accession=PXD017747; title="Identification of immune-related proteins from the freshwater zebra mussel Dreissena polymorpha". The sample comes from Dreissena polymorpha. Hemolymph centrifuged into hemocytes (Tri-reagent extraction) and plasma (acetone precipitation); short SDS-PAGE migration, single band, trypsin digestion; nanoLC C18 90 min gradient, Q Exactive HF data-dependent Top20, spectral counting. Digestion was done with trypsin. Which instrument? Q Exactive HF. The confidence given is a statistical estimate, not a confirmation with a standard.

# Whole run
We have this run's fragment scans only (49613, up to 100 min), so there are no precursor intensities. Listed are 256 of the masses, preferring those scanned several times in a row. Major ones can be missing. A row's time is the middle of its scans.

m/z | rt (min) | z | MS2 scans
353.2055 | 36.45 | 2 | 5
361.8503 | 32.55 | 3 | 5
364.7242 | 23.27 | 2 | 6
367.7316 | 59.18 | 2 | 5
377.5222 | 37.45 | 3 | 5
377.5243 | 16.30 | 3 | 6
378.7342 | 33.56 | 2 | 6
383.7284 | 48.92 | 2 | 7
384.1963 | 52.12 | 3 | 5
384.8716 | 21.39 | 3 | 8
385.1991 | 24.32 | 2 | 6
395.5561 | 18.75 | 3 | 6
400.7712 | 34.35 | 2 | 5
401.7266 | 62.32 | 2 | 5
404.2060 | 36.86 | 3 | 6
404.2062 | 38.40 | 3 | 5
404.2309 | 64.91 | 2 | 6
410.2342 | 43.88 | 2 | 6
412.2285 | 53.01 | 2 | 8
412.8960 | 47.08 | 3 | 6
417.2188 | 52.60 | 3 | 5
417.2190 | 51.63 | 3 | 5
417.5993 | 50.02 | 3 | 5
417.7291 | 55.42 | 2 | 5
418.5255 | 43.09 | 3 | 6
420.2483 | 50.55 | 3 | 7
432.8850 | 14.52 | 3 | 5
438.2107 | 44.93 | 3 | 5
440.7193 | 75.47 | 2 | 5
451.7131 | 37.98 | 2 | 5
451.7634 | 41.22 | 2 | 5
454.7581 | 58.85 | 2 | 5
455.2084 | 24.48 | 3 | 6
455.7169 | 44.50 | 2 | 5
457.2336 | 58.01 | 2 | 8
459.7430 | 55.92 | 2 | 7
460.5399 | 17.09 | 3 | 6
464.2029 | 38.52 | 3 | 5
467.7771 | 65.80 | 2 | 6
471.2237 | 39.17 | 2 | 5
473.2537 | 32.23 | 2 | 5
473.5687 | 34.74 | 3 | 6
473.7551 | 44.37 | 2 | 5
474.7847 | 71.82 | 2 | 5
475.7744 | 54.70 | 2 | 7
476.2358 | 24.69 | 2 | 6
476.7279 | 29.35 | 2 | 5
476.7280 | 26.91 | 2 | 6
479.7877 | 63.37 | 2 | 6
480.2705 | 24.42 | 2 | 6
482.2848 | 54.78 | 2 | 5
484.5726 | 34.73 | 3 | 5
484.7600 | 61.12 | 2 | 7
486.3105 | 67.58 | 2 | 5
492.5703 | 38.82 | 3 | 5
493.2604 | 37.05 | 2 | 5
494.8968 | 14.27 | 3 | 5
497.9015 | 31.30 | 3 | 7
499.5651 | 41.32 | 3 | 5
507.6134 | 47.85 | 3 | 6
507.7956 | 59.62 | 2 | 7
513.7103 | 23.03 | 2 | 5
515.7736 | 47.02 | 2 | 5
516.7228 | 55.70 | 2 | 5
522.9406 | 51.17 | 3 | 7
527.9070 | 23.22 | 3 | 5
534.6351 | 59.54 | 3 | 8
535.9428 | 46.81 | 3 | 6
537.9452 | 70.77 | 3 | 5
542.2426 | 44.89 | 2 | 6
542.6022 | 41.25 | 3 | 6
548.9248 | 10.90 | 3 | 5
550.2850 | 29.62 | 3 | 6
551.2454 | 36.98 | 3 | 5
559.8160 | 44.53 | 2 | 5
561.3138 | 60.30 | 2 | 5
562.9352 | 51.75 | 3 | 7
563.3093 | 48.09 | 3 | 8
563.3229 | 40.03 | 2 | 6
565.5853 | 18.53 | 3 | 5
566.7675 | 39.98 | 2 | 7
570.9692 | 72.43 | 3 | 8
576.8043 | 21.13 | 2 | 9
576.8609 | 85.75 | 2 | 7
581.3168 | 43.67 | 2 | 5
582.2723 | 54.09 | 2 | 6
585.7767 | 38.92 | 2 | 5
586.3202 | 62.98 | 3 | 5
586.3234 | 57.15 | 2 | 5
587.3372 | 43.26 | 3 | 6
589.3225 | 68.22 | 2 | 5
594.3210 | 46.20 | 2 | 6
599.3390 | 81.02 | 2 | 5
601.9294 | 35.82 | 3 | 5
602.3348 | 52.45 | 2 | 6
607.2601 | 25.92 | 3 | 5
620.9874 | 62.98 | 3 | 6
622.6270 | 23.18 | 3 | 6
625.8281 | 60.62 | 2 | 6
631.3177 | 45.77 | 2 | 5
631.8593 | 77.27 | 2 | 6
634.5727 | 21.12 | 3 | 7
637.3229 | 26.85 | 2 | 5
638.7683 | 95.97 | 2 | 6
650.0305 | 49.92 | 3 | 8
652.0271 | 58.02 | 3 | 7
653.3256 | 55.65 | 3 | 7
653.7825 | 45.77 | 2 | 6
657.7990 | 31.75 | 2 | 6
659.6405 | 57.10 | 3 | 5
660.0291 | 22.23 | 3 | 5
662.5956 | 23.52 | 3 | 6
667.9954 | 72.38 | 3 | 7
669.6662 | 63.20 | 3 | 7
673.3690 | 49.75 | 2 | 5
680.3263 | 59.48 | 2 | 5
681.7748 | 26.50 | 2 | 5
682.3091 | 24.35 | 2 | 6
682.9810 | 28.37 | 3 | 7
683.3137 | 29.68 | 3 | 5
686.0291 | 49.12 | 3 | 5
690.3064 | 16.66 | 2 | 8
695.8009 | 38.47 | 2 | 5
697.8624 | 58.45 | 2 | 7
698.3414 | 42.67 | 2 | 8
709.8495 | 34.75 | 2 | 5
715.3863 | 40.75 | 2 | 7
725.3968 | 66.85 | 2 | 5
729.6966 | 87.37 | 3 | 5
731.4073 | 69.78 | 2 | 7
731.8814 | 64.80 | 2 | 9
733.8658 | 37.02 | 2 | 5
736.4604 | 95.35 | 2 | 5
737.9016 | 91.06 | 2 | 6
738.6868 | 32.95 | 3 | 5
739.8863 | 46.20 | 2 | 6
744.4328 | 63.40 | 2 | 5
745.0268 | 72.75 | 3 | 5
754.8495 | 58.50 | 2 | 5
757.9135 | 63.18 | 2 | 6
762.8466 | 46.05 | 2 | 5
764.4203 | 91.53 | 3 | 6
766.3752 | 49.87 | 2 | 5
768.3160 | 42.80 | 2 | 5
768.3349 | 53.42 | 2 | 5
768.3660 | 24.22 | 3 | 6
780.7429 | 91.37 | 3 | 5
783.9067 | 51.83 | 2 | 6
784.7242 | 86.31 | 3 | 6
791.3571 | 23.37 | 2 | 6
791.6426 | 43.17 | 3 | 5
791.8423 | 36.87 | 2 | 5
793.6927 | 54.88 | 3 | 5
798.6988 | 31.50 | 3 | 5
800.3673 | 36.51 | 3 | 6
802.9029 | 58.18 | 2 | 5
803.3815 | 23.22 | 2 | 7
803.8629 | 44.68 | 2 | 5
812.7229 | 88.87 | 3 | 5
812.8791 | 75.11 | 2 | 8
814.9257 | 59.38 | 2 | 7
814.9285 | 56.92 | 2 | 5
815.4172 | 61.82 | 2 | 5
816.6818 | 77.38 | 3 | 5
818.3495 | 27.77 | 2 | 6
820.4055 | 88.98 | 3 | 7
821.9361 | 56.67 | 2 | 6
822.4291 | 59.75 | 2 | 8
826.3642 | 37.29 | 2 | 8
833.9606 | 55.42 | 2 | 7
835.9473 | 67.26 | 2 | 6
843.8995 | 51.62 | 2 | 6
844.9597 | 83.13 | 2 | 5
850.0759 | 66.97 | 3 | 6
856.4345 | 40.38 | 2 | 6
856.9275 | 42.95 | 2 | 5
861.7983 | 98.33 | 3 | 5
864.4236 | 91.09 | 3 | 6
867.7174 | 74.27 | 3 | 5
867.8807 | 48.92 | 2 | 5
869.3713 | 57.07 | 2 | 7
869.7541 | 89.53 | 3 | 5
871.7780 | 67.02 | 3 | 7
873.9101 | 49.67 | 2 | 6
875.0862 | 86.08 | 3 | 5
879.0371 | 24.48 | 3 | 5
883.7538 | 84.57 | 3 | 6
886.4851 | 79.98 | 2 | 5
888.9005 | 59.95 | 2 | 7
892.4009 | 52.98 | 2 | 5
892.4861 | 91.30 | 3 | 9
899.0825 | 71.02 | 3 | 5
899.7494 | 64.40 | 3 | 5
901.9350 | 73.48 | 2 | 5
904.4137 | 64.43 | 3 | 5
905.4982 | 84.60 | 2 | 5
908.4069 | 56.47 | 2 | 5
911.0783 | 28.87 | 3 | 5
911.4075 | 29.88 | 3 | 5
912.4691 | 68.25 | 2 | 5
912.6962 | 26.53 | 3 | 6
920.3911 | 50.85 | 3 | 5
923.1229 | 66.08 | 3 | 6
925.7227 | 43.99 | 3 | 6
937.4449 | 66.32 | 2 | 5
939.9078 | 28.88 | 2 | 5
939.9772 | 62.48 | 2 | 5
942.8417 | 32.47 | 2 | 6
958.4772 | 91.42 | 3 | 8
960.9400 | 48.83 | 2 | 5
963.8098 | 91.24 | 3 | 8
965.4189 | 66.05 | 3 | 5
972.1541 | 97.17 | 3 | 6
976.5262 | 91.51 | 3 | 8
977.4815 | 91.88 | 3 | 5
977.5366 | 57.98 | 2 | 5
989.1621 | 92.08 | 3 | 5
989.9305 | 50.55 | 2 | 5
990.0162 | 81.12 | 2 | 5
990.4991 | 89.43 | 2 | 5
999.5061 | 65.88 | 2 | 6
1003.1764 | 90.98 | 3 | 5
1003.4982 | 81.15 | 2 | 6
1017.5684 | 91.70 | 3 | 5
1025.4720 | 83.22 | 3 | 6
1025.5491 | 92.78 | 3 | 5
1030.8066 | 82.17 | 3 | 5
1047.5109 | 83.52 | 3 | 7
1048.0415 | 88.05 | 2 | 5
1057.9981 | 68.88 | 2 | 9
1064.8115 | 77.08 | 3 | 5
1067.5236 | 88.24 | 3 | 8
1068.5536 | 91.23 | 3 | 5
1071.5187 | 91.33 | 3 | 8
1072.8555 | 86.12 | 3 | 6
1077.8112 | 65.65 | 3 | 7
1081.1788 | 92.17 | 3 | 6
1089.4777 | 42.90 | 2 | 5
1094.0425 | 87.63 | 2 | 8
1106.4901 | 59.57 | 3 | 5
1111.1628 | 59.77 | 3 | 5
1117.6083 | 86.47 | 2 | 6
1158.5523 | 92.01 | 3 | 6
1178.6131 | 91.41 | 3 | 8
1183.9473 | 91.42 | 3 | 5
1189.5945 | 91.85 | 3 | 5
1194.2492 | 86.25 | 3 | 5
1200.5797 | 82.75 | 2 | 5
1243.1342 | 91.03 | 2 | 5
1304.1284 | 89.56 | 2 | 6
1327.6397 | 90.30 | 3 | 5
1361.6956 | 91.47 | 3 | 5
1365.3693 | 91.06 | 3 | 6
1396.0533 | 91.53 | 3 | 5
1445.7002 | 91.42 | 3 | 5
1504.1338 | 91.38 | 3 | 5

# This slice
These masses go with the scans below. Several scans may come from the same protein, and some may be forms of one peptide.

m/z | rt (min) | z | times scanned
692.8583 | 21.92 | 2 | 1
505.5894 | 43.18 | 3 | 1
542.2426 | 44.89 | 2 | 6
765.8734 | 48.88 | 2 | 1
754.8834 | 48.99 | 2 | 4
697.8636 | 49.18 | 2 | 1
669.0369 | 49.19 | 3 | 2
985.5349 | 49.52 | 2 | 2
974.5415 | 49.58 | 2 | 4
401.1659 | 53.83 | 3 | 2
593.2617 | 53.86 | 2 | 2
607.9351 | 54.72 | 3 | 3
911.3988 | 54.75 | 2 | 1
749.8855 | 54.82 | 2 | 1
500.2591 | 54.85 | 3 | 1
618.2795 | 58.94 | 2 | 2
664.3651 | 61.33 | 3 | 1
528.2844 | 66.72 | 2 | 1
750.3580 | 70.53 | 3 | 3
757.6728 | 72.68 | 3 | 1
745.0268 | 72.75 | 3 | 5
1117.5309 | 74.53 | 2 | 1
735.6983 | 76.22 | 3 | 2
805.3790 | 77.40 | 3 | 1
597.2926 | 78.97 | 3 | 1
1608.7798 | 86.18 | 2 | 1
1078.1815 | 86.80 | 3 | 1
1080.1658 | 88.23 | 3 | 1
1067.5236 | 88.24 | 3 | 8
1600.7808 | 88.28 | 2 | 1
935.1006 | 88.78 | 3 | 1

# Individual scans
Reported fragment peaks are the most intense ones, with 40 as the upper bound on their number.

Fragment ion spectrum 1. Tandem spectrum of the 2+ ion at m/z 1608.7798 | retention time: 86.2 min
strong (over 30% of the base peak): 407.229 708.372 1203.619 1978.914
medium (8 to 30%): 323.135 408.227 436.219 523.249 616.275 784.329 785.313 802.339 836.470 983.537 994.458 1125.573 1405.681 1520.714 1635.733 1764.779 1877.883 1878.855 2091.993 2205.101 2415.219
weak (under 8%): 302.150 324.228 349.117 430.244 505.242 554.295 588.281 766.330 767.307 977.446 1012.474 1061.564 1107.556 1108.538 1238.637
Possible identities:
1. EGPGLSM[Oxidation]NPLLLTLEDDSDGYFKPGFPYK (99%)
From: Alpha-2-macroglobulin (DPMN_107739, A0A9D4K7I7)
Matched peaks:
* 708.372 = y(6)
* 1203.619 = y(10)
* 1978.914 = y(17)
* 407.229 = y(3)
* 2091.993 = y(18)
* 1405.681 = y(12)
* 2415.219 = y(21)
* 836.470 = y(7)
* 784.329 = b(8)-H2O
* 436.219 = b(5)-H2O
* 1764.779 = y(15)
* 1520.714 = y(13)
* 1635.733 = y(14)
* 323.135 = b(4)-H2O
* 1877.883 = y(16)
* 785.313 = b(8)-NH3
* 523.249 = b(6)-H2O
* 1125.573 = b(11)
* 983.537 = y(8)
* 2205.101 = y(19)
* 616.275 = int PGLSM[Oxidation]N
* 802.339 = b(8)
* 994.458 = b(10)-H2O
* 349.117 = int SM[Oxidation]N
* 1238.637 = b(12)
* 554.295 = y(4)
* 430.244 = int FKPG
* 1012.474 = b(10)
* 1107.556 = b(11)-H2O
* 302.150 = int PGF
* 1061.564 = b(11)-CH4SO
* 1108.538 = b(11)-NH3
* 324.228 = int PLL

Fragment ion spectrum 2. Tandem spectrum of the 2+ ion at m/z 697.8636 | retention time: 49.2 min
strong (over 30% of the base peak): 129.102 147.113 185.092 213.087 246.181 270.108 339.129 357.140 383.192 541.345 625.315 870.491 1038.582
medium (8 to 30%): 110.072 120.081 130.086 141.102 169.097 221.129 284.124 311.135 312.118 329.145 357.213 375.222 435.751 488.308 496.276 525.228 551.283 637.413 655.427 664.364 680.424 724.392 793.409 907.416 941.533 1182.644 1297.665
Possible identities:
1. PDGSPAPGEVIEVK (99%)
From: Alpha-2-macroglobulin (DPMN_107739, A0A9D4K7I7)
Matched peaks:
* 870.491 = y(8)
* 1038.582 = y(10)
* 213.087 = b(2)
* 357.140 = b(4)
* 129.102 = y(1)-H2O
* 339.129 = b(4)-H2O
* 270.108 = b(3)
* 185.092 = a(2)
* 383.192 = int PGEV
* 246.181 = y(2)
* 147.113 = y(1)
* 625.315 = int PGEVIE
* 329.145 = a(4)
* 284.124 = int PGE
* 496.276 = int PGEVI
* 435.751 = y(8)++
* 551.283 = int PAPGEV
* 941.533 = y(9)
* 525.228 = b(6)
* 141.102 = int PA-CO
* 488.308 = y(4)
* 375.222 = y(3)
* 130.086 = y(1)-NH3
* 357.213 = y(3)-H2O
* 169.097 = int PA
* 907.416 = b(10)
* 1297.665 = y(13)
* 1182.644 = y(12)

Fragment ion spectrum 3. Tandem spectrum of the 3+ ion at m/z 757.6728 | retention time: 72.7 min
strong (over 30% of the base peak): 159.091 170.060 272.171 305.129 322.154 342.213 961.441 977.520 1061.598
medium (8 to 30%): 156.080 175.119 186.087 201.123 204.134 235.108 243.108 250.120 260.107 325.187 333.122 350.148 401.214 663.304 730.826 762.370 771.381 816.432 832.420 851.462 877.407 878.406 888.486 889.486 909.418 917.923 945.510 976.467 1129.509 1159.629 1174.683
Possible identities:
1. WYSPSNSFIYMPAVKEEGK plus a calcium ion in place of two protons (+37.947 Da), site not determined (40%)
From: Alpha-2-macroglobulin (DPMN_107739, A0A9D4K7I7), if the peptide is right
Matched peaks:
* 159.091 = imm(W)
* 322.154 = a(2)
* 961.441 = y(17)++
* 878.406 = y(8)-NH3
* 877.407 = y(8)-H2O
* 917.923 = y(16)++
* 909.418 = y(16)-NH3++
* 204.134 = y(2)
* 350.148 = b(2)

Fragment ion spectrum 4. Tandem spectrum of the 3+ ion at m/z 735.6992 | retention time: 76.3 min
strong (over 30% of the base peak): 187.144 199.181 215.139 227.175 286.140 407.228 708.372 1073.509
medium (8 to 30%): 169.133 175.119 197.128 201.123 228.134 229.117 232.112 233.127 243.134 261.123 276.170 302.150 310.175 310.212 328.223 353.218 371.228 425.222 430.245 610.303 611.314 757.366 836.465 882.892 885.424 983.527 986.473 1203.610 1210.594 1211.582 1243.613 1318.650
Relative to scan 1, this peptide measures about 1011.47 Da lighter. Recurring here: that scan's y(3), y(6), y(7), y(8) and y(10).
Possible identities:
1. LLTLEDDSDGYFKPGFPYK (99%)
From: Alpha-2-macroglobulin (DPMN_107739, A0A9D4K7I7)
Matched peaks:
* 199.181 = a(2)
* 708.372 = y(6)
* 187.144 = int LT-CO
* 407.228 = y(3)
* 215.139 = int LT
* 227.175 = b(2)
* 310.212 = b(3)-H2O
* 983.527 = y(8)
* 1203.610 = y(10)
* 836.465 = y(7)
* 328.223 = b(3)
* 197.128 = int LT-H2O
* 261.123 = int PY
* 302.150 = int PGF
* 882.892 = y(15)++
* 276.170 = int FK
* 310.175 = y(2)
* 233.127 = int PY-CO
* 430.245 = int FKPG
* 1318.650 = y(11)
* 243.134 = int LE
* 611.314 = y(5)

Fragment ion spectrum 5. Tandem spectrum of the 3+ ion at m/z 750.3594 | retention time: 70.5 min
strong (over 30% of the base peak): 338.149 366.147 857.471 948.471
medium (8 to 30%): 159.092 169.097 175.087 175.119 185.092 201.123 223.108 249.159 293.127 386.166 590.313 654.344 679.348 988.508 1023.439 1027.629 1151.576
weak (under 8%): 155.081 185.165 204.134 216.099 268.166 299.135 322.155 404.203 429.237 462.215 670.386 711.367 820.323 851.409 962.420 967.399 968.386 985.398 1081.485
Possible identities:
1. W[Oxidation]YSPSNSFIYMPAVKEEGK (40%)
From: Alpha-2-macroglobulin (DPMN_107739, A0A9D4K7I7), if the peptide is right
Matched peaks:
* 857.471 = y(8)
* 338.149 = a(2)
* 366.147 = b(2)
* 1151.576 = y(10)
* 988.508 = y(9)
* 590.313 = y(5)
* 169.097 = int PA
* 159.092 = imm(W)
* 654.344 = int PAVKEE
* 175.087 = a(1)
* 386.166 = int SPSN
* 185.092 = int SP
* 820.323 = b(7)-H2O
* 968.386 = b(8)-NH3
* 462.215 = y(4)
* 299.135 = int PSN
* 268.166 = int PAV
* 204.134 = y(2)
* 985.398 = b(8)
* 967.399 = b(8)-H2O
* 429.237 = y(8)++

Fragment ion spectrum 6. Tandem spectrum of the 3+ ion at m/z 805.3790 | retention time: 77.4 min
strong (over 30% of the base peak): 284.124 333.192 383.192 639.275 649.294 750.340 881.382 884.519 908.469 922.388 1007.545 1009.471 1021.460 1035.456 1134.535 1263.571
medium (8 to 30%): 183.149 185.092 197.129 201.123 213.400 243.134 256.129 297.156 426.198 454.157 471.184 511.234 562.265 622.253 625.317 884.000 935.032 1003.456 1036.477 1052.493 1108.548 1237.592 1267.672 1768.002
Possible identities:
1. NPDGSPAPGEVIEVK[Carbamyl]MTSNDWK (90%)
From: Alpha-2-macroglobulin (DPMN_107739, A0A9D4K7I7)
Matched peaks:
* 881.382 = y(7)
* 1021.460 = b(11)
* 639.275 = b(7)
* 750.340 = y(6)
* 922.388 = b(10)
* 284.124 = int PGE
* 333.192 = y(2)
* 649.294 = y(5)
* 383.192 = int PGEV
* 1035.456 = y(8)-NH3
* 1263.571 = b(13)
* 1134.535 = b(12)
* 243.134 = int IE
* 625.317 = int PGEVIE
* 471.184 = b(5)
* 622.253 = b(7)-NH3
* 185.092 = int SP
* 1052.493 = y(8)
* 256.129 = int SPA
* 454.157 = b(5)-NH3
* 562.265 = y(4)
* 1003.456 = b(11)-H2O

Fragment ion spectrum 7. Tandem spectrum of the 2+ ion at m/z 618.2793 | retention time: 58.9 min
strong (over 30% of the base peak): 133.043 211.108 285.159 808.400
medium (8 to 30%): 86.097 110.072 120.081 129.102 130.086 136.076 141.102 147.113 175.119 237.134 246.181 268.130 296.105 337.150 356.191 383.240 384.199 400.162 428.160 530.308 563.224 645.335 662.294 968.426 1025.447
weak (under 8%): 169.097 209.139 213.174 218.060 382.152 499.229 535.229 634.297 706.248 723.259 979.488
Possible identities:
1. ID[Dehydrated]GC[Carbamidomethyl]YDFHVK (90%)
From: Alpha-2-macroglobulin (DPMN_107739, A0A9D4K7I7)
Matched peaks:
* 211.108 = b(2)
* 133.043 = imm(C(cam))
* 808.400 = y(6)
* 645.335 = y(5)
* 110.072 = imm(H)
* 400.162 = a(4)
* 147.113 = y(1)
* 530.308 = y(4)
* 129.102 = y(1)-H2O
* 86.097 = imm(L/I)
* 268.130 = b(3)
* 383.240 = y(3)
* 136.076 = imm(Y)
* 563.224 = int YDFH
* 246.181 = y(2)
* 237.134 = int HV
* 130.086 = y(1)-NH3
* 428.160 = b(4)
* 968.426 = y(7)
* 1025.447 = y(8)
* 120.081 = imm(F)
* 218.060 = int GC[Carbamidomethyl]
* 499.229 = int DFHV
* 209.139 = int HV-CO
* 706.248 = b(6)

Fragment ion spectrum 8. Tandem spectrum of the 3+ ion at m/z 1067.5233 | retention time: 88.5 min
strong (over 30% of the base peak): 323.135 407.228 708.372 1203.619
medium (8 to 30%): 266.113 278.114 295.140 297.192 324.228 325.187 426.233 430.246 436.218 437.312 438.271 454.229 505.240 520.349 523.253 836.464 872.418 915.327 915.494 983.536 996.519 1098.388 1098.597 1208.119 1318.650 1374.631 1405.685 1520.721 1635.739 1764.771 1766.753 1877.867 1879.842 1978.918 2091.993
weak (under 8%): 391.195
Relative to scan 1, the neutral mass is about 16.00 Da lighter. Shared peaks include scan 1's y(10), y(12), y(13), y(14), y(15), y(16), y(17) and y(18).
Possible identities:
1. EGPGLSMNPLLLTLEDDSDGYFKPGFPYK (99%)
From: Alpha-2-macroglobulin (DPMN_107739, A0A9D4K7I7)
Matched peaks:
* 708.372 = y(6)
* 407.228 = y(3)
* 323.135 = b(4)-H2O
* 1203.619 = y(10)
* 324.228 = int PLL
* 1978.918 = y(17)
* 266.113 = b(3)-H2O
* 836.464 = y(7)
* 1764.771 = y(15)
* 1635.739 = y(14)
* 983.536 = y(8)
* 436.218 = b(5)-H2O
* 1877.867 = y(16)
* 1405.685 = y(12)
* 2091.993 = y(18)
* 523.253 = b(6)-H2O
* 1520.721 = y(13)
* 1208.119 = y(21)++
* 426.233 = a(5)
* 325.187 = int NPL
* 1318.650 = y(11)
* 454.229 = b(5)
* 437.312 = int PLLL
* 438.271 = int NPLL
* 430.246 = int FKPG

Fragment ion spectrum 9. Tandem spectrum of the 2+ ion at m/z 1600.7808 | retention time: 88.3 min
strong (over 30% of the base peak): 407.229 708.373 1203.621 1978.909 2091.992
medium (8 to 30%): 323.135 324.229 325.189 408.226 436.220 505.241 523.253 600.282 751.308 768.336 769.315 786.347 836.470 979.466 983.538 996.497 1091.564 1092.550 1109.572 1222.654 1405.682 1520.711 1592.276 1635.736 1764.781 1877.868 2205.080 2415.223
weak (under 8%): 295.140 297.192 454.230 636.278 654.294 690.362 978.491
Same neutral mass as scan 8, at another charge and at about the same time. Recurring here: scan 8's y(10), y(12), y(13), y(14), y(15), y(16), y(17) and y(18).
Possible identities:
1. EGPGLSMNPLLLTLEDDSDGYFKPGFPYK (99%)
From: Alpha-2-macroglobulin (DPMN_107739, A0A9D4K7I7)
Matched peaks:
* 708.373 = y(6)
* 1203.621 = y(10)
* 1978.909 = y(17)
* 407.229 = y(3)
* 2091.992 = y(18)
* 2415.223 = y(21)
* 1405.682 = y(12)
* 436.220 = b(5)-H2O
* 323.135 = b(4)-H2O
* 836.470 = y(7)
* 1764.781 = y(15)
* 769.315 = b(8)-NH3
* 1877.868 = y(16)
* 523.253 = b(6)-H2O
* 1520.711 = y(13)
* 768.336 = b(8)-H2O
* 1635.736 = y(14)
* 1109.572 = b(11)
* 600.282 = int PGLSMN
* 2205.080 = y(19)
* 983.538 = y(8)
* 786.347 = b(8)
* 1222.654 = b(12)
* 325.189 = int NPL
* 979.466 = b(10)-NH3
* 1092.550 = b(11)-NH3
* 1592.276 = p-NH3++
* 324.229 = int PLL
* 1091.564 = b(11)-H2O
* 654.294 = b(7)-H2O
* 454.230 = b(5)

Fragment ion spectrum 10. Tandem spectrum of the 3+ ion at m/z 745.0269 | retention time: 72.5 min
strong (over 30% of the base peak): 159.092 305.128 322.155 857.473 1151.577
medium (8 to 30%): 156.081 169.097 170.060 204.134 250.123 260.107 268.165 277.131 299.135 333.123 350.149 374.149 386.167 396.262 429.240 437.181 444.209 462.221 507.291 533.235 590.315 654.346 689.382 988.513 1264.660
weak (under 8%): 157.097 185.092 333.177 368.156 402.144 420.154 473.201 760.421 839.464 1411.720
Possible identities:
1. WYSPSNSFIYMPAVKEEGK (99%)
From: Alpha-2-macroglobulin (DPMN_107739, A0A9D4K7I7)
Matched peaks:
* 857.473 = y(8)
* 322.155 = a(2)
* 159.092 = imm(W)
* 1151.577 = y(10)
* 590.315 = y(5)
* 988.513 = y(9)
* 1264.660 = y(11)
* 429.240 = y(8)++
* 462.221 = y(4)
* 654.346 = int PAVKEE
* 350.149 = b(2)
* 268.165 = int PAV
* 689.382 = y(6)
* 386.167 = int SPSN
* 437.181 = b(3)
* 169.097 = int PA
* 204.134 = y(2)
* 396.262 = int PAVK
* 533.235 = int PSNSF
* 299.135 = int PSN
* 444.209 = y(4)-H2O
* 839.464 = y(8)-H2O
* 185.092 = int SP
* 760.421 = y(7)
* 333.177 = y(3)
* 1411.720 = y(12)
* 157.097 = int SP-CO

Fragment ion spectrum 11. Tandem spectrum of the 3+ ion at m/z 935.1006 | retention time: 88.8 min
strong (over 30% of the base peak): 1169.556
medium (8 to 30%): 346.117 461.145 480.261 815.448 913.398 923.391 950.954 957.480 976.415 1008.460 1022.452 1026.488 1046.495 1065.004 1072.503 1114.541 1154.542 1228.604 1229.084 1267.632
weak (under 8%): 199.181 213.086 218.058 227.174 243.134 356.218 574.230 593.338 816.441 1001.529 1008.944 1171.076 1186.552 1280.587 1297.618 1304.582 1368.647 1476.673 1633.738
Possible identities:
1. C[Carbamidomethyl]GQDLVLDVFYTAQVDSNYIFSAR + a sodium ion in place of a proton (+21.982 Da) (site open) (40%)
From: Alpha-2-macroglobulin (DPMN_107739, A0A9D4K7I7), if the peptide is right
Matched peaks:
* 957.480 = y(8)
* 923.391 = b(8)
* 1022.452 = b(9)
* 480.261 = y(4)
* 461.145 = b(4)
* 1154.542 = y(10)-NH3
* 346.117 = b(3)
* 1072.503 = y(9)
* 593.338 = y(5)
* 218.058 = b(2)
* 574.230 = b(5)

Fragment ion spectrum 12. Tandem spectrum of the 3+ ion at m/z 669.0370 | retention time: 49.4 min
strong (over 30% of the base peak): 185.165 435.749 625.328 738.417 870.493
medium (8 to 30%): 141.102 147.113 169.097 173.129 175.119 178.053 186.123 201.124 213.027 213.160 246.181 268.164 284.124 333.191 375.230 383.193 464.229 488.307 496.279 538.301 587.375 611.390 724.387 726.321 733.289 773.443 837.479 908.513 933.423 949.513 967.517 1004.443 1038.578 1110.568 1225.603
Compared with scan 2, the neutral mass is about 610.38 Da heavier. Recurring here: that scan's y(1), y(2), y(3), y(4), y(8), y(8)++ and y(10). Shifted by that mass: that scan's b(4) to 967.517 (b(9) here).
Possible identities:
1. VIVK[Carbamidomethyl]NPDGSPAPGEVIEVK (75%)
From: Alpha-2-macroglobulin (DPMN_107739, A0A9D4K7I7), if the peptide is right
Matched peaks:
* 870.493 = y(8)
* 185.165 = a(2)
* 435.749 = y(8)++
* 213.160 = b(2)
* 383.193 = int PGEV
* 284.124 = int PGE
* 246.181 = y(2)
* 773.443 = y(7)
* 147.113 = y(1)
* 1038.578 = y(10)
* 375.230 = y(3)
* 496.279 = int PGEVI
* 949.513 = b(9)-H2O
* 611.390 = b(5)
* 967.517 = b(9)
* 488.307 = y(4)
* 587.375 = y(5)

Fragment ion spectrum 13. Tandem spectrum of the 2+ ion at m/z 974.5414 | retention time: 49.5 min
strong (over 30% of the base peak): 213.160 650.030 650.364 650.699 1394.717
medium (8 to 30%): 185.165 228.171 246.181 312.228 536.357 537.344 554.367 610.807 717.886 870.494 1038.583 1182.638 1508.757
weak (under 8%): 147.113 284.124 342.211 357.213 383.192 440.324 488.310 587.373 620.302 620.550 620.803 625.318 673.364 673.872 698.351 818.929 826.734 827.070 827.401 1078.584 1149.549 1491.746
Against scan 2, the neutral mass is about 553.36 Da heavier. Shared peaks include that scan's y(1), y(2), y(4), y(8), y(10) and y(12). Moved by the same mass: scan 2's b(6) to 1078.584 (b(11) here).
Possible identities:
1. VIVKNPDGSPAPGEVIEVK (99%)
From: Alpha-2-macroglobulin (DPMN_107739, A0A9D4K7I7)
Matched peaks:
* 1394.717 = y(14)
* 213.160 = b(2)
* 228.171 = y(2)-H2O
* 554.367 = b(5)
* 870.494 = y(8)
* 1038.583 = y(10)
* 185.165 = a(2)
* 1182.638 = y(12)
* 1508.757 = y(15)
* 246.181 = y(2)
* 536.357 = b(5)-H2O
* 312.228 = b(3)
* 537.344 = b(5)-NH3
* 383.192 = int PGEV
* 284.124 = int PGE
* 1078.584 = b(11)
* 488.310 = y(4)
* 625.318 = int PGEVIE
* 818.929 = y(16)++
* 357.213 = y(3)-H2O
* 587.373 = y(5)
* 147.113 = y(1)
* 440.324 = b(4)
* 1491.746 = y(15)-NH3

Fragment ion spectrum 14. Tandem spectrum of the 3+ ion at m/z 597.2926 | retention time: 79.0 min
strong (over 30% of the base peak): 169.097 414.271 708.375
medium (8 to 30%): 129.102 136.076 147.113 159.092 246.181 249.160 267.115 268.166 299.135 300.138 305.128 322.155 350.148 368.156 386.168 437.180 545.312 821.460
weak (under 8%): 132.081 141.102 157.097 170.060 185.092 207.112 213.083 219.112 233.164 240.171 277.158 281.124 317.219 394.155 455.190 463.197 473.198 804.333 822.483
Relative to scan 10, the neutral mass is about 443.20 Da lighter. Recurring here: scan 10's b(2) and b(3). Shifted by that mass: scan 10's y(5) to 147.113 (y(1) here), y(6) to 246.181 (y(2) here), y(7) to 317.219 (y(3) here), y(8) to 414.271 (y(4) here), y(9) to 545.312 (y(5) here).
Possible identities:
1. WYSPSNSFIYMPAVK (99%)
From: Alpha-2-macroglobulin (DPMN_107739, A0A9D4K7I7)
Matched peaks:
* 414.271 = y(4)
* 708.375 = y(6)
* 169.097 = int PA
* 268.166 = int PAV
* 136.076 = imm(Y)
* 545.312 = y(5)
* 821.460 = y(7)
* 246.181 = y(2)
* 159.092 = imm(W)
* 322.155 = a(2)
* 129.102 = y(1)-H2O
* 386.168 = int SPSN
* 147.113 = y(1)
* 300.138 = int MPA
* 299.135 = int PSN
* 437.180 = b(3)
* 350.148 = b(2)
* 317.219 = y(3)
* 804.333 = b(7)-H2O
* 185.092 = int SP
* 157.097 = int SP-CO
* 141.102 = int PA-CO
* 281.124 = int PSN-H2O

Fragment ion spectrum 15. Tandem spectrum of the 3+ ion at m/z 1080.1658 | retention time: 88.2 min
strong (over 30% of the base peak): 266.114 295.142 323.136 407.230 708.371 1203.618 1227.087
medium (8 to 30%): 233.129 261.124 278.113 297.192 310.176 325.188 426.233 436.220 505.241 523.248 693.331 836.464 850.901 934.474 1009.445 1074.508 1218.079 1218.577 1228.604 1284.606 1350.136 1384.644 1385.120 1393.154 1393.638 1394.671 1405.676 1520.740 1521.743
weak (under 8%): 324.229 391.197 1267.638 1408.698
Possible identities:
1. EGPGLSMNPLLLTLEDDSDGYFKPGFPYK + a calcium ion in place of two protons (+37.947 Da) (site open) (40%)
From: Alpha-2-macroglobulin (DPMN_107739, A0A9D4K7I7), if the peptide is right
Matched peaks:
* 708.371 = y(6)
* 407.230 = y(3)
* 323.136 = b(4)-H2O
* 266.114 = b(3)-H2O
* 1227.087 = y(21)++
* 1203.618 = y(10)
* 1405.676 = y(12)
* 836.464 = y(7)
* 436.220 = b(5)-H2O
* 1218.577 = y(21)-NH3++
* 1384.644 = y(24)-NH3++
* 523.248 = b(6)-H2O
* 1393.154 = y(24)++
* 261.124 = int PY
* 1074.508 = p-NH3+++
* 233.129 = int PY-CO
* 325.188 = int NPL
* 1218.079 = y(21)-H2O++
* 310.176 = y(2)
* 324.229 = int PLL

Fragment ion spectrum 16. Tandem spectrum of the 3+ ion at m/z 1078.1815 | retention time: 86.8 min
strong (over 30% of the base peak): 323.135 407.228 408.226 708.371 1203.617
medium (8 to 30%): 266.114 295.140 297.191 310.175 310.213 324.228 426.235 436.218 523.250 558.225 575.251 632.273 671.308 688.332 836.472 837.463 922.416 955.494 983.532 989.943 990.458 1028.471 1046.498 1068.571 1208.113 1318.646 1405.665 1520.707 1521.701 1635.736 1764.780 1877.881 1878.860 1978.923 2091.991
Possible identities: none found

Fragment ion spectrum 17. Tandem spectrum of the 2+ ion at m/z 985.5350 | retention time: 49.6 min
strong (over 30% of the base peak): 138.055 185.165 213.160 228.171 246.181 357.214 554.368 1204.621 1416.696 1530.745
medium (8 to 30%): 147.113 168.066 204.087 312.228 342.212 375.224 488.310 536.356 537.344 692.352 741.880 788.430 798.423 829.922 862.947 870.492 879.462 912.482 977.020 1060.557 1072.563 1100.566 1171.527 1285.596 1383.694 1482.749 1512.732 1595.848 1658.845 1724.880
Relative to scan 13, the neutral mass is about 21.99 Da heavier. Recurring here: scan 13's b(2), b(3), b(5), y(1), y(2), y(4) and y(8). Shifted by that mass, divided by the ion's charge: scan 13's b(11) to 1100.566, y(14) to 1416.696, y(15) to 1530.745, y(16)++ to 829.922.
Possible identities:
1. VIVKNPDGSPAPGEVIEVK, carrying a sodium ion in place of a proton (+21.982 Da) at an undetermined site (90%)
From: Alpha-2-macroglobulin (DPMN_107739, A0A9D4K7I7)
Matched peaks:
* 213.160 = b(2)
* 1416.696 = y(14)
* 228.171 = y(2)-H2O
* 554.368 = b(5)
* 185.165 = a(2)
* 246.181 = y(2)
* 1530.745 = y(15)
* 357.214 = y(3)-H2O
* 312.228 = b(3)
* 147.113 = y(1)
* 862.947 = b(17)++
* 1100.566 = b(11)
* 1383.694 = b(14)
* 1724.880 = b(17)
* 488.310 = y(4)
* 788.430 = b(7)
* 741.880 = b(15)++
* 375.224 = y(3)
* 977.020 = p-NH3++
* 1512.732 = y(15)-H2O
* 536.356 = b(5)-H2O
* 829.922 = y(16)++
* 537.344 = b(5)-NH3
* 1482.749 = b(15)
* 692.352 = b(14)++
* 870.492 = y(8)
* 1595.848 = b(16)
* 1658.845 = y(16)
* 342.212 = int VKN
* 798.423 = b(16)++
* 912.482 = b(18)++
* 879.462 = y(17)++

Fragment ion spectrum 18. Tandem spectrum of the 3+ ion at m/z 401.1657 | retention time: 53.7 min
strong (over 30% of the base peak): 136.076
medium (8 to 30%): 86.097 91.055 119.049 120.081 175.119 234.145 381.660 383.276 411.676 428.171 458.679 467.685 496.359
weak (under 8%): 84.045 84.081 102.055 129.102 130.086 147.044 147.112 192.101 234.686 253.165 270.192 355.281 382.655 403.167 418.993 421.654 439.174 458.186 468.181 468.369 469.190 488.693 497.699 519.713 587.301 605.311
Possible identities:
1. YTDGEIYFR with a calcium ion in place of two protons (+37.947 Da) (unlocalised) (35%)
From: Alpha-2-macroglobulin (DPMN_107739, A0A9D4K7I7), if the peptide is right
Matched peaks:
* 136.076 = imm(Y)
* 86.097 = imm(L/I)
* 411.676 = y(6)++
* 175.119 = y(1)
* 120.081 = imm(F)
* 519.713 = y(8)++
* 403.167 = y(6)-NH3++
* 469.190 = y(7)++

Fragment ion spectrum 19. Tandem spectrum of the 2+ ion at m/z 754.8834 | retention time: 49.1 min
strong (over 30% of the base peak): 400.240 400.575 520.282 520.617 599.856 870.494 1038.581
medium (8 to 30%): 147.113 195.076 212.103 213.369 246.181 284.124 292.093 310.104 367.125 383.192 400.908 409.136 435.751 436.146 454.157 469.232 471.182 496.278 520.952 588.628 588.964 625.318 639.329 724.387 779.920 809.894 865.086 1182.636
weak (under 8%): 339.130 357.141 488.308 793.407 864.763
Against scan 2, the neutral mass is about 114.04 Da heavier. Recurring here: scan 2's y(1), y(2), y(4), y(8), y(8)++, y(10) and y(12). Moved by the same mass: that scan's b(4) to 471.182 (b(5) here).
Possible identities:
1. NPDGSPAPGEVIEVK (99%)
From: Alpha-2-macroglobulin (DPMN_107739, A0A9D4K7I7)
Matched peaks:
* 870.494 = y(8)
* 1038.581 = y(10)
* 383.192 = int PGEV
* 212.103 = b(2)
* 195.076 = b(2)-NH3
* 246.181 = y(2)
* 454.157 = b(5)-NH3
* 625.318 = int PGEVIE
* 310.104 = b(3)-NH3
* 367.125 = b(4)-NH3
* 435.751 = y(8)++
* 1182.636 = y(12)
* 147.113 = y(1)
* 284.124 = int PGE
* 471.182 = b(5)
* 496.278 = int PGEVI
* 488.308 = y(4)
* 357.141 = int PDGS

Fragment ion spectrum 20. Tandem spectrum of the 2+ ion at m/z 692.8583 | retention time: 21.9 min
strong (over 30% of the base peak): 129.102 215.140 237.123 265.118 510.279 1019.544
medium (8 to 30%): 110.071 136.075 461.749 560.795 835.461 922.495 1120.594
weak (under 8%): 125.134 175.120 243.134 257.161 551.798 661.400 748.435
Possible identities:
1. TYTPSSSK[Carbamidomethyl]SLTR (70%)
From: Alpha-2-macroglobulin (DPMN_107739, A0A9D4K7I7), if the peptide is right
Matched peaks:
* 1019.544 = y(9)
* 237.123 = a(2)
* 510.279 = y(9)++
* 265.118 = b(2)
* 215.140 = int LT
* 835.461 = y(7)
* 922.495 = y(8)
* 1120.594 = y(10)
* 461.749 = y(8)++
* 136.075 = imm(Y)
* 560.795 = y(10)++
* 748.435 = y(6)
* 551.798 = y(10)-H2O++
* 661.400 = y(5)
* 175.120 = y(1)

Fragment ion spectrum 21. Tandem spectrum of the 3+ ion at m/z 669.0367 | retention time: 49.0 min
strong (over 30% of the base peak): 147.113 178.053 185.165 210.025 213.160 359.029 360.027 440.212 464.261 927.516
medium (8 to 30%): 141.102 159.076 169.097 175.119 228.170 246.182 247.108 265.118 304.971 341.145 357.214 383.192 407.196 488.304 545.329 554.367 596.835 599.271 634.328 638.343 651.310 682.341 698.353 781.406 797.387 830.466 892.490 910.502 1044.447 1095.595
Possible identities:
1. VIVKNPDGSPAPGE[Carbamidomethyl]VIEVK (30%)
2. VIVKNPDGSPAPGEVIE[Carbamidomethyl]VK (10%)
Positional isomers that this scan does not fully resolve.
From: Alpha-2-macroglobulin (DPMN_107739, A0A9D4K7I7), if the peptide is right
Matched peaks, taking the likeliest candidate:
* 927.516 = y(8)
* 185.165 = a(2)
* 464.261 = y(8)++
* 213.160 = b(2)
* 147.113 = y(1)
* 440.212 = int PGE[Carbamidomethyl]V
* 830.466 = y(7)
* 141.102 = int PA-CO
* 682.341 = int PGE[Carbamidomethyl]VIE
* 341.145 = int PGE[Carbamidomethyl]
* 910.502 = b(9)
* 169.097 = int PA
* 246.182 = y(2)
* 228.170 = y(2)-H2O
* 892.490 = b(9)-H2O
* 554.367 = b(5)
* 488.304 = y(4)
* 357.214 = y(3)-H2O

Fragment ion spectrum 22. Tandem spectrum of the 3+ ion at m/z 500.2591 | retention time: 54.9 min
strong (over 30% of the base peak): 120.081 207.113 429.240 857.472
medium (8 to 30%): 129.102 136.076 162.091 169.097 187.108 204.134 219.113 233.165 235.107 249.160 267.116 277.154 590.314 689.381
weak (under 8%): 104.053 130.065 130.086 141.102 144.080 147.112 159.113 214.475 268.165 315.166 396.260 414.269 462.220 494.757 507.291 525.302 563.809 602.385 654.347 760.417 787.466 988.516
Against scan 10, the neutral mass is about 734.30 Da lighter. The peaks in common include scan 10's y(2), y(4), y(5), y(6), y(7), y(8), y(8)++ and y(9).
Possible identities:
1. SFIYMPAVKEEGK (99%)
From: Alpha-2-macroglobulin (DPMN_107739, A0A9D4K7I7)
Matched peaks:
* 207.113 = a(2)
* 857.472 = y(8)
* 120.081 = imm(F)
* 429.240 = y(8)++
* 249.160 = int IY-CO
* 277.154 = int IY
* 136.076 = imm(Y)
* 235.107 = b(2)
* 187.108 = y(2)-NH3
* 169.097 = int PA
* 129.102 = y(1)-H2O
* 204.134 = y(2)
* 590.314 = y(5)
* 689.381 = y(6)
* 760.417 = y(7)
* 988.516 = y(9)
* 268.165 = int PAV
* 654.347 = int PAVKEE
* 147.112 = y(1)
* 462.220 = y(4)
* 104.053 = imm(M)
* 525.302 = int PAVKE
* 141.102 = int PA-CO
* 494.757 = y(9)++
* 315.166 = y(3)-H2O
* 396.260 = int PAVK
* 130.086 = y(1)-NH3

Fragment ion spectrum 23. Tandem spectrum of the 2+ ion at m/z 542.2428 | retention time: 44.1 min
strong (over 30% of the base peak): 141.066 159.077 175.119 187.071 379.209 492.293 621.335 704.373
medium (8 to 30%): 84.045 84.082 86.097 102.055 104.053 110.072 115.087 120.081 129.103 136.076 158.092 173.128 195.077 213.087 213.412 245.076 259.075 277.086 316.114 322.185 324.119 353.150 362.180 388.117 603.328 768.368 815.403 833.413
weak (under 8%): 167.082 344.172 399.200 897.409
Possible identities:
1. ADEM[Oxidation]ELGFR (99%)
From: Alpha-2-macroglobulin (DPMN_107739, A0A9D4K7I7)
Matched peaks:
* 379.209 = y(3)
* 621.335 = y(5)
* 492.293 = y(4)
* 187.071 = b(2)
* 175.119 = y(1)
* 704.373 = y(6)-CH4SO
* 159.077 = a(2)
* 259.075 = int EM[Oxidation]-H2O
* 102.055 = imm(E)
* 833.413 = y(7)-CH4SO
* 86.097 = imm(L/I)
* 277.086 = int EM[Oxidation]
* 768.368 = y(6)
* 603.328 = y(5)-H2O
* 316.114 = b(3)
* 120.081 = imm(F)
* 245.076 = int DE
* 322.185 = y(2)
* 158.092 = y(1)-NH3
* 104.053 = imm(M)
* 362.180 = y(3)-NH3
* 84.045 = imm(E-H2O)
* 897.409 = y(7)

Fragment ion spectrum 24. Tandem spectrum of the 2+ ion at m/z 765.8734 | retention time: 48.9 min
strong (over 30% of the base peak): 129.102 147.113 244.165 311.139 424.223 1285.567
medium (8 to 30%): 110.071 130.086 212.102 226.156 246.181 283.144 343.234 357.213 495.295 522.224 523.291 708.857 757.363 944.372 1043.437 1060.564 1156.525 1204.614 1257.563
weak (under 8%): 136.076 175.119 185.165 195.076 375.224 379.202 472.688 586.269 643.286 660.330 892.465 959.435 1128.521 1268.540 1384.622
Against scan 19, the neutral mass is about 21.98 Da heavier. Shared peaks include that scan's b(2), y(1) and y(2). Moved by the same mass: that scan's y(8) to 892.465, y(10) to 1060.564, y(12) to 1204.614.
Possible identities:
1. NPDGSPAPGEVIEVK + a sodium ion in place of a proton (+21.982 Da) (site open) (90%)
From: Alpha-2-macroglobulin (DPMN_107739, A0A9D4K7I7)
Matched peaks:
* 1285.567 = b(13)
* 147.113 = y(1)
* 129.102 = y(1)-H2O
* 246.181 = y(2)
* 1060.564 = y(10)
* 130.086 = y(1)-NH3
* 1043.437 = b(11)
* 944.372 = b(10)
* 1204.614 = y(12)
* 357.213 = y(3)-H2O
* 212.102 = b(2)
* 708.857 = y(14)++
* 1156.525 = b(12)
* 757.363 = p-NH3++
* 1268.540 = b(13)-NH3
* 892.465 = y(8)
* 375.224 = y(3)
* 660.330 = y(13)++
* 195.076 = b(2)-NH3
* 1384.622 = b(14)

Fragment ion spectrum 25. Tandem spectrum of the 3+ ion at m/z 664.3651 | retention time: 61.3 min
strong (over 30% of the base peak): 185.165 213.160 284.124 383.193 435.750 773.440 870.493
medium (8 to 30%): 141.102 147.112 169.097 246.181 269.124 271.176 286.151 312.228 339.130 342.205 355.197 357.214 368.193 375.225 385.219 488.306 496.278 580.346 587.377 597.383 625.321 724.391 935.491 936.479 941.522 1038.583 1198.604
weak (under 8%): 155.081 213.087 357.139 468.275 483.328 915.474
Against scan 13, this peptide measures about 43.01 Da heavier. The peaks in common include scan 13's b(2), b(3), y(1), y(2), y(4), y(5), y(8) and y(10). Moved by the same mass: that scan's b(4) to 483.328.
Possible identities:
1. VIVK[Carbamyl]NPDGSPAPGEVIEVK (90%)
From: Alpha-2-macroglobulin (DPMN_107739, A0A9D4K7I7)
Matched peaks:
* 870.493 = y(8)
* 435.750 = y(8)++
* 185.165 = a(2)
* 213.160 = b(2)
* 383.193 = int PGEV
* 284.124 = int PGE
* 773.440 = y(7)
* 1038.583 = y(10)
* 625.321 = int PGEVIE
* 169.097 = int PA
* 246.181 = y(2)
* 141.102 = int PA-CO
* 385.219 = int VK[Carbamyl]N
* 147.112 = y(1)
* 375.225 = y(3)
* 488.306 = y(4)
* 587.377 = y(5)
* 496.278 = int PGEVI
* 357.214 = y(3)-H2O
* 935.491 = b(9)-H2O
* 271.176 = int VK[Carbamyl]
* 941.522 = y(9)
* 580.346 = b(5)-NH3
* 286.151 = int K[Carbamyl]N
* 312.228 = b(3)
* 342.205 = int EVI
* 936.479 = b(9)-NH3
* 357.139 = int PDGS
* 483.328 = b(4)
* 213.087 = int PD
* 155.081 = int PG

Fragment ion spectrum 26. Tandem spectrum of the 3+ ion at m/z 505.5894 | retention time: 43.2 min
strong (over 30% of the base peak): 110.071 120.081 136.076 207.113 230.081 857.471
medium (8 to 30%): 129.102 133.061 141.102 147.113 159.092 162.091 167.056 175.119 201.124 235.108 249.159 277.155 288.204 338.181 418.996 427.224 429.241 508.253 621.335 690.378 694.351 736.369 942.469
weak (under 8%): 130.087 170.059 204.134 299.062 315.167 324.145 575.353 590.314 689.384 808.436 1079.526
Relative to scan 22, the neutral mass is about 15.99 Da heavier. Shared peaks include scan 22's b(2), y(1), y(2), y(5), y(6), y(8) and y(8)++.
Possible identities:
1. SFIYM[Oxidation]PAVKEEGK (99%)
From: Alpha-2-macroglobulin (DPMN_107739, A0A9D4K7I7)
Matched peaks:
* 207.113 = a(2)
* 857.471 = y(8)
* 120.081 = imm(F)
* 136.076 = imm(Y)
* 129.102 = y(1)-H2O
* 235.108 = b(2)
* 249.159 = int IY-CO
* 429.241 = y(8)++
* 147.113 = y(1)
* 277.155 = int IY
* 130.087 = y(1)-NH3
* 689.384 = y(6)
* 590.314 = y(5)
* 204.134 = y(2)
* 315.167 = y(3)-H2O

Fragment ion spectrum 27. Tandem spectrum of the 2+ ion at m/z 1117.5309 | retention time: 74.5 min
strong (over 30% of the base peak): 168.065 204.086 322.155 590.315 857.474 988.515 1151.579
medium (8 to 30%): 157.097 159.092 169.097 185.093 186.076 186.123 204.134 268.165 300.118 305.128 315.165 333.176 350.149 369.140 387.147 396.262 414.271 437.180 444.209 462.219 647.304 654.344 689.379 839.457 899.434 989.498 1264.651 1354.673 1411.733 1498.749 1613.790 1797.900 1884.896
Against scan 10, this peptide measures about 0.99 Da heavier. Shared peaks include scan 10's y(4), y(5), y(6), y(8), y(9), y(10), y(11) and y(12).
Possible identities:
1. WYSPSN[Deamidated]SFIYMPAVKEEGK (98%)
From: Alpha-2-macroglobulin (DPMN_107739, A0A9D4K7I7)
Matched peaks:
* 857.474 = y(8)
* 1151.579 = y(10)
* 322.155 = a(2)
* 590.315 = y(5)
* 988.515 = y(9)
* 350.149 = b(2)
* 186.123 = y(2)-H2O
* 1498.749 = y(13)
* 437.180 = b(3)
* 1264.651 = y(11)
* 1411.733 = y(12)
* 387.147 = int SPSN[Deamidated]
* 1797.900 = y(16)
* 268.165 = int PAV
* 1613.790 = y(14)
* 159.092 = imm(W)
* 899.434 = y(16)++
* 654.344 = int PAVKEE
* 462.219 = y(4)
* 169.097 = int PA
* 647.304 = int PSN[Deamidated]SFI
* 157.097 = int SP-CO
* 839.457 = y(8)-H2O
* 204.134 = y(2)
* 185.093 = int SP
* 689.379 = y(6)
* 315.165 = y(3)-H2O
* 1884.896 = y(17)
* 396.262 = int PAVK
* 444.209 = y(4)-H2O
* 333.176 = y(3)
* 300.118 = int PSN[Deamidated]

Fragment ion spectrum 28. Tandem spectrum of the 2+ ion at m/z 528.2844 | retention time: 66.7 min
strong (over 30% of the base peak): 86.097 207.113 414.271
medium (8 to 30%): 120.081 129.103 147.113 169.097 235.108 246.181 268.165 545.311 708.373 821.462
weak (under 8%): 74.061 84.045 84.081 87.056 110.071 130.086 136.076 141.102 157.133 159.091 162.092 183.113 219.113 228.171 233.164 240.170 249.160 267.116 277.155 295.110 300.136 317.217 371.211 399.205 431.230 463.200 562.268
Compared with scan 22, the neutral mass is about 443.20 Da lighter. Shared peaks include that scan's b(2) and y(1). Moved by the same mass: that scan's y(6) to 246.181 (y(2) here), y(7) to 317.217 (y(3) here), y(8) to 414.271 (y(4) here), y(9) to 545.311 (y(5) here).
Possible identities:
1. SFIYMPAVK (99%)
From: Alpha-2-macroglobulin (DPMN_107739, A0A9D4K7I7)
Matched peaks:
* 207.113 = a(2)
* 86.097 = imm(L/I)
* 414.271 = y(4)
* 235.108 = b(2)
* 120.081 = imm(F)
* 169.097 = int PA
* 708.373 = y(6)
* 268.165 = int PAV
* 545.311 = y(5)
* 129.103 = y(1)-H2O
* 246.181 = y(2)
* 821.462 = y(7)
* 147.113 = y(1)
* 277.155 = int IY
* 136.076 = imm(Y)
* 249.160 = int IY-CO
* 84.081 = imm(K-NH3)
* 130.086 = y(1)-NH3
* 300.136 = int MPA
* 317.217 = y(3)
* 399.205 = int MPAV
* 141.102 = int PA-CO
* 463.200 = int YMPA
* 267.116 = int YM-CO
* 295.110 = int YM
* 228.171 = y(2)-H2O

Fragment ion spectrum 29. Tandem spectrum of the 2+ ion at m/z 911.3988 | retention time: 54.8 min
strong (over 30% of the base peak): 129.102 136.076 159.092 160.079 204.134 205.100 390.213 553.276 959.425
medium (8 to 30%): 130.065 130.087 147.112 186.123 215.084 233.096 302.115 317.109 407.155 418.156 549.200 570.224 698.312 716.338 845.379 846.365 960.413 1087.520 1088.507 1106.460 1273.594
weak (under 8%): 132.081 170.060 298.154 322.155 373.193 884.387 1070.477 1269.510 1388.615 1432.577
Possible identities:
1. MTSNDWKNEYYWGK (99%)
From: Alpha-2-macroglobulin (DPMN_107739, A0A9D4K7I7)
Matched peaks:
* 204.134 = y(2)
* 390.213 = y(3)
* 159.092 = imm(W)
* 129.102 = y(1)-H2O
* 959.425 = y(7)
* 553.276 = y(4)
* 136.076 = imm(Y)
* 205.100 = a(2)
* 233.096 = b(2)
* 1087.520 = y(8)
* 147.112 = y(1)
* 317.109 = int SND
* 130.087 = y(1)-NH3
* 716.338 = y(5)
* 407.155 = int NEY
* 302.115 = b(3)-H2O
* 215.084 = b(2)-H2O
* 549.200 = b(5)
* 1273.594 = y(9)
* 186.123 = y(2)-H2O
* 1106.460 = b(9)
* 418.156 = int TSND
* 845.379 = y(6)
* 1432.577 = b(11)
* 1388.615 = y(10)
* 1269.510 = b(10)
* 1070.477 = y(8)-NH3

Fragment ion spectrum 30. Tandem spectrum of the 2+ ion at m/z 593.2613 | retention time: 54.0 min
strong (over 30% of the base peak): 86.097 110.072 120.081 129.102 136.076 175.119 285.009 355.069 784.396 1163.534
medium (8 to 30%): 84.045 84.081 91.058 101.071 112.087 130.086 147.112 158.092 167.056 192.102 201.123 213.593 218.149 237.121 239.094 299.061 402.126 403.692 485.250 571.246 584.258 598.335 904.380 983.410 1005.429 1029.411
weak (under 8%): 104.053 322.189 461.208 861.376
Possible identities:
1. YTDGEIYFR + a sodium ion in place of a proton (+21.982 Da) (site open) (90%)
From: Alpha-2-macroglobulin (DPMN_107739, A0A9D4K7I7)
Matched peaks:
* 136.076 = imm(Y)
* 175.119 = y(1)
* 86.097 = imm(L/I)
* 784.396 = y(6)
* 120.081 = imm(F)
* 402.126 = b(3)
* 598.335 = y(4)
* 584.258 = p-H2O++
* 237.121 = a(2)
* 904.380 = y(7)-NH3
* 1005.429 = y(8)-NH3
* 112.087 = imm(R-NH3)
* 485.250 = y(3)
* 84.045 = imm(E-H2O)
* 158.092 = y(1)-NH3
* 461.208 = y(7)++
* 322.189 = y(2)

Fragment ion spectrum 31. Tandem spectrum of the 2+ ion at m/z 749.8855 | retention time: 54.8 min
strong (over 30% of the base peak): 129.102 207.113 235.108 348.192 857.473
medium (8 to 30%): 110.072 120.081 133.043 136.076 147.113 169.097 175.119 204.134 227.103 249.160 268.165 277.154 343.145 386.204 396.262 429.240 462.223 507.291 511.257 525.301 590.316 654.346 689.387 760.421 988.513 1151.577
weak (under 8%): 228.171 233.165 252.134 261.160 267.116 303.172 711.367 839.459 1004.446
The same neutral mass as scan 22, in a different charge state and at about the same time. Shared peaks include that scan's y(2), y(4), y(5), y(6), y(7), y(8), y(8)++ and y(9).
Possible identities:
1. SFIYMPAVKEEGK (99%)
From: Alpha-2-macroglobulin (DPMN_107739, A0A9D4K7I7)
Matched peaks:
* 857.473 = y(8)
* 235.108 = b(2)
* 207.113 = a(2)
* 348.192 = b(3)
* 129.102 = y(1)-H2O
* 988.513 = y(9)
* 1151.577 = y(10)
* 136.076 = imm(Y)
* 249.160 = int IY-CO
* 590.316 = y(5)
* 277.154 = int IY
* 429.240 = y(8)++
* 268.165 = int PAV
* 120.081 = imm(F)
* 654.346 = int PAVKEE
* 169.097 = int PA
* 462.223 = y(4)
* 689.387 = y(6)
* 204.134 = y(2)
* 396.262 = int PAVK
* 525.301 = int PAVKE
* 760.421 = y(7)
* 147.113 = y(1)
* 511.257 = b(4)
* 233.165 = int FI-CO
* 839.459 = y(8)-H2O
* 228.171 = int VK
* 261.160 = int FI

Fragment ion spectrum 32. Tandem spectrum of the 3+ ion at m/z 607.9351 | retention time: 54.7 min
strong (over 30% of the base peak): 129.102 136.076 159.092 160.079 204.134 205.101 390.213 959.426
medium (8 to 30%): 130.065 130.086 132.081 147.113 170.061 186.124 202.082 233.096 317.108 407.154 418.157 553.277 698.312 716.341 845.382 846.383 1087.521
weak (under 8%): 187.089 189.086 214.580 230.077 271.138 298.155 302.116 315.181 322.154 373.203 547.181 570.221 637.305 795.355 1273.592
Same neutral mass as scan 29, at another charge and at about the same time. The peaks in common include scan 29's y(2), y(3), y(4), y(5), y(6), y(7), y(8) and y(9).
Possible identities:
1. MTSNDWKNEYYWGK (99%)
From: Alpha-2-macroglobulin (DPMN_107739, A0A9D4K7I7)
Matched peaks:
* 159.092 = imm(W)
* 204.134 = y(2)
* 129.102 = y(1)-H2O
* 390.213 = y(3)
* 205.101 = a(2)
* 959.426 = y(7)
* 136.076 = imm(Y)
* 553.277 = y(4)
* 317.108 = int SND
* 147.113 = y(1)
* 407.154 = int NEY
* 1087.521 = y(8)
* 186.124 = y(2)-H2O
* 130.086 = y(1)-NH3
* 233.096 = b(2)
* 202.082 = int SN
* 716.341 = y(5)
* 418.157 = int TSND
* 845.382 = y(6)
* 189.086 = int TS
* 637.305 = y(9)++
* 795.355 = y(12)++
* 302.116 = b(3)-H2O
* 570.221 = int NEYY
* 1273.592 = y(9)
* 315.181 = int WK
* 230.077 = int ND

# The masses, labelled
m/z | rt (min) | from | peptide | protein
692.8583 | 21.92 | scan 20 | TYTPSSSK[Carbamidomethyl]SLTR (uncertain) | Alpha-2-macroglobulin (A0A9D4K7I7), if the peptide is right
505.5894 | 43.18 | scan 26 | SFIYM[Oxidation]PAVKEEGK | Alpha-2-macroglobulin (A0A9D4K7I7)
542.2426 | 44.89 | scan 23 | ADEM[Oxidation]ELGFR | Alpha-2-macroglobulin (A0A9D4K7I7)
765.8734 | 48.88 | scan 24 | NPDGSPAPGEVIEVK and a sodium ion in place of a proton (+21.982 Da), position not fixed by the fragments | Alpha-2-macroglobulin (A0A9D4K7I7)
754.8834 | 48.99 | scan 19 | NPDGSPAPGEVIEVK | Alpha-2-macroglobulin (A0A9D4K7I7)
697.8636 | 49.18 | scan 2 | PDGSPAPGEVIEVK | Alpha-2-macroglobulin (A0A9D4K7I7)
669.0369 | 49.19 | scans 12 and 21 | VIVK[Carbamidomethyl]NPDGSPAPGEVIEVK (uncertain) | Alpha-2-macroglobulin (A0A9D4K7I7), if the peptide is right
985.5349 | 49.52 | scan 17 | VIVKNPDGSPAPGEVIEVK with a sodium ion in place of a proton (+21.982 Da); the site is not settled | Alpha-2-macroglobulin (A0A9D4K7I7)
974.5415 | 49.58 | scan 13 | VIVKNPDGSPAPGEVIEVK | Alpha-2-macroglobulin (A0A9D4K7I7)
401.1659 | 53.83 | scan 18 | YTDGEIYFR plus a calcium ion in place of two protons (+37.947 Da), site not determined (only a guess) | Alpha-2-macroglobulin (A0A9D4K7I7), if the peptide is right
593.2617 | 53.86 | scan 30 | YTDGEIYFR with a sodium ion in place of a proton (+21.982 Da) (unlocalised) | Alpha-2-macroglobulin (A0A9D4K7I7)
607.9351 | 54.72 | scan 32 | MTSNDWKNEYYWGK | Alpha-2-macroglobulin (A0A9D4K7I7)
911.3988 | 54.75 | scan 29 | MTSNDWKNEYYWGK | Alpha-2-macroglobulin (A0A9D4K7I7)
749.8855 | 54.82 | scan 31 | SFIYMPAVKEEGK | Alpha-2-macroglobulin (A0A9D4K7I7)
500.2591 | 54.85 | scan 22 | SFIYMPAVKEEGK | Alpha-2-macroglobulin (A0A9D4K7I7)
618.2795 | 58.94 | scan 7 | ID[Dehydrated]GC[Carbamidomethyl]YDFHVK | Alpha-2-macroglobulin (A0A9D4K7I7)
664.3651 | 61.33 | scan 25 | VIVK[Carbamyl]NPDGSPAPGEVIEVK | Alpha-2-macroglobulin (A0A9D4K7I7)
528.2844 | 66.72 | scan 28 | SFIYMPAVK | Alpha-2-macroglobulin (A0A9D4K7I7)
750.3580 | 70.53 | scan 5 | W[Oxidation]YSPSNSFIYMPAVKEEGK (only a guess) | Alpha-2-macroglobulin (A0A9D4K7I7), if the peptide is right
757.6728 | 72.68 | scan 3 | WYSPSNSFIYMPAVKEEGK, carrying a calcium ion in place of two protons (+37.947 Da) at an undetermined site (only a guess) | Alpha-2-macroglobulin (A0A9D4K7I7), if the peptide is right
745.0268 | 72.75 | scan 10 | WYSPSNSFIYMPAVKEEGK | Alpha-2-macroglobulin (A0A9D4K7I7)
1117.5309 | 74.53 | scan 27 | WYSPSN[Deamidated]SFIYMPAVKEEGK | Alpha-2-macroglobulin (A0A9D4K7I7)
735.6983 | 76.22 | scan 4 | LLTLEDDSDGYFKPGFPYK | Alpha-2-macroglobulin (A0A9D4K7I7)
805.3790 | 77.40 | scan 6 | NPDGSPAPGEVIEVK[Carbamyl]MTSNDWK | Alpha-2-macroglobulin (A0A9D4K7I7)
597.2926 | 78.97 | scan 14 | WYSPSNSFIYMPAVK | Alpha-2-macroglobulin (A0A9D4K7I7)
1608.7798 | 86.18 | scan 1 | EGPGLSM[Oxidation]NPLLLTLEDDSDGYFKPGFPYK | Alpha-2-macroglobulin (A0A9D4K7I7)
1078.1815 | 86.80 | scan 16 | not assigned | -
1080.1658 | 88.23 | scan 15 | EGPGLSMNPLLLTLEDDSDGYFKPGFPYK, carrying a calcium ion in place of two protons (+37.947 Da) at an undetermined site (only a guess) | Alpha-2-macroglobulin (A0A9D4K7I7), if the peptide is right
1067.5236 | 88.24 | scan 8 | EGPGLSMNPLLLTLEDDSDGYFKPGFPYK | Alpha-2-macroglobulin (A0A9D4K7I7)
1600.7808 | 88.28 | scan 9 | EGPGLSMNPLLLTLEDDSDGYFKPGFPYK | Alpha-2-macroglobulin (A0A9D4K7I7)
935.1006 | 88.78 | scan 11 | C[Carbamidomethyl]GQDLVLDVFYTAQVDSNYIFSAR and a sodium ion in place of a proton (+21.982 Da), position not fixed by the fragments (only a guess) | Alpha-2-macroglobulin (A0A9D4K7I7), if the peptide is right

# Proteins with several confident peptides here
- Scans 1, 2, 4, 6, 7, 8, 9, 10, 13, 14, 17, 19, 22, 23, 24, 25, 26, 27, 28, 29, 30, 31 and 32: 14 peptides of Alpha-2-macroglobulin (DPMN_107739, A0A9D4K7I7). These scans cover residues 317-335, 363-391, 394-426, 465-473 and 486-504 of its 1786 residues. Scans 3, 5, 11, 12, 15, 18, 20 and 21 may belong here too.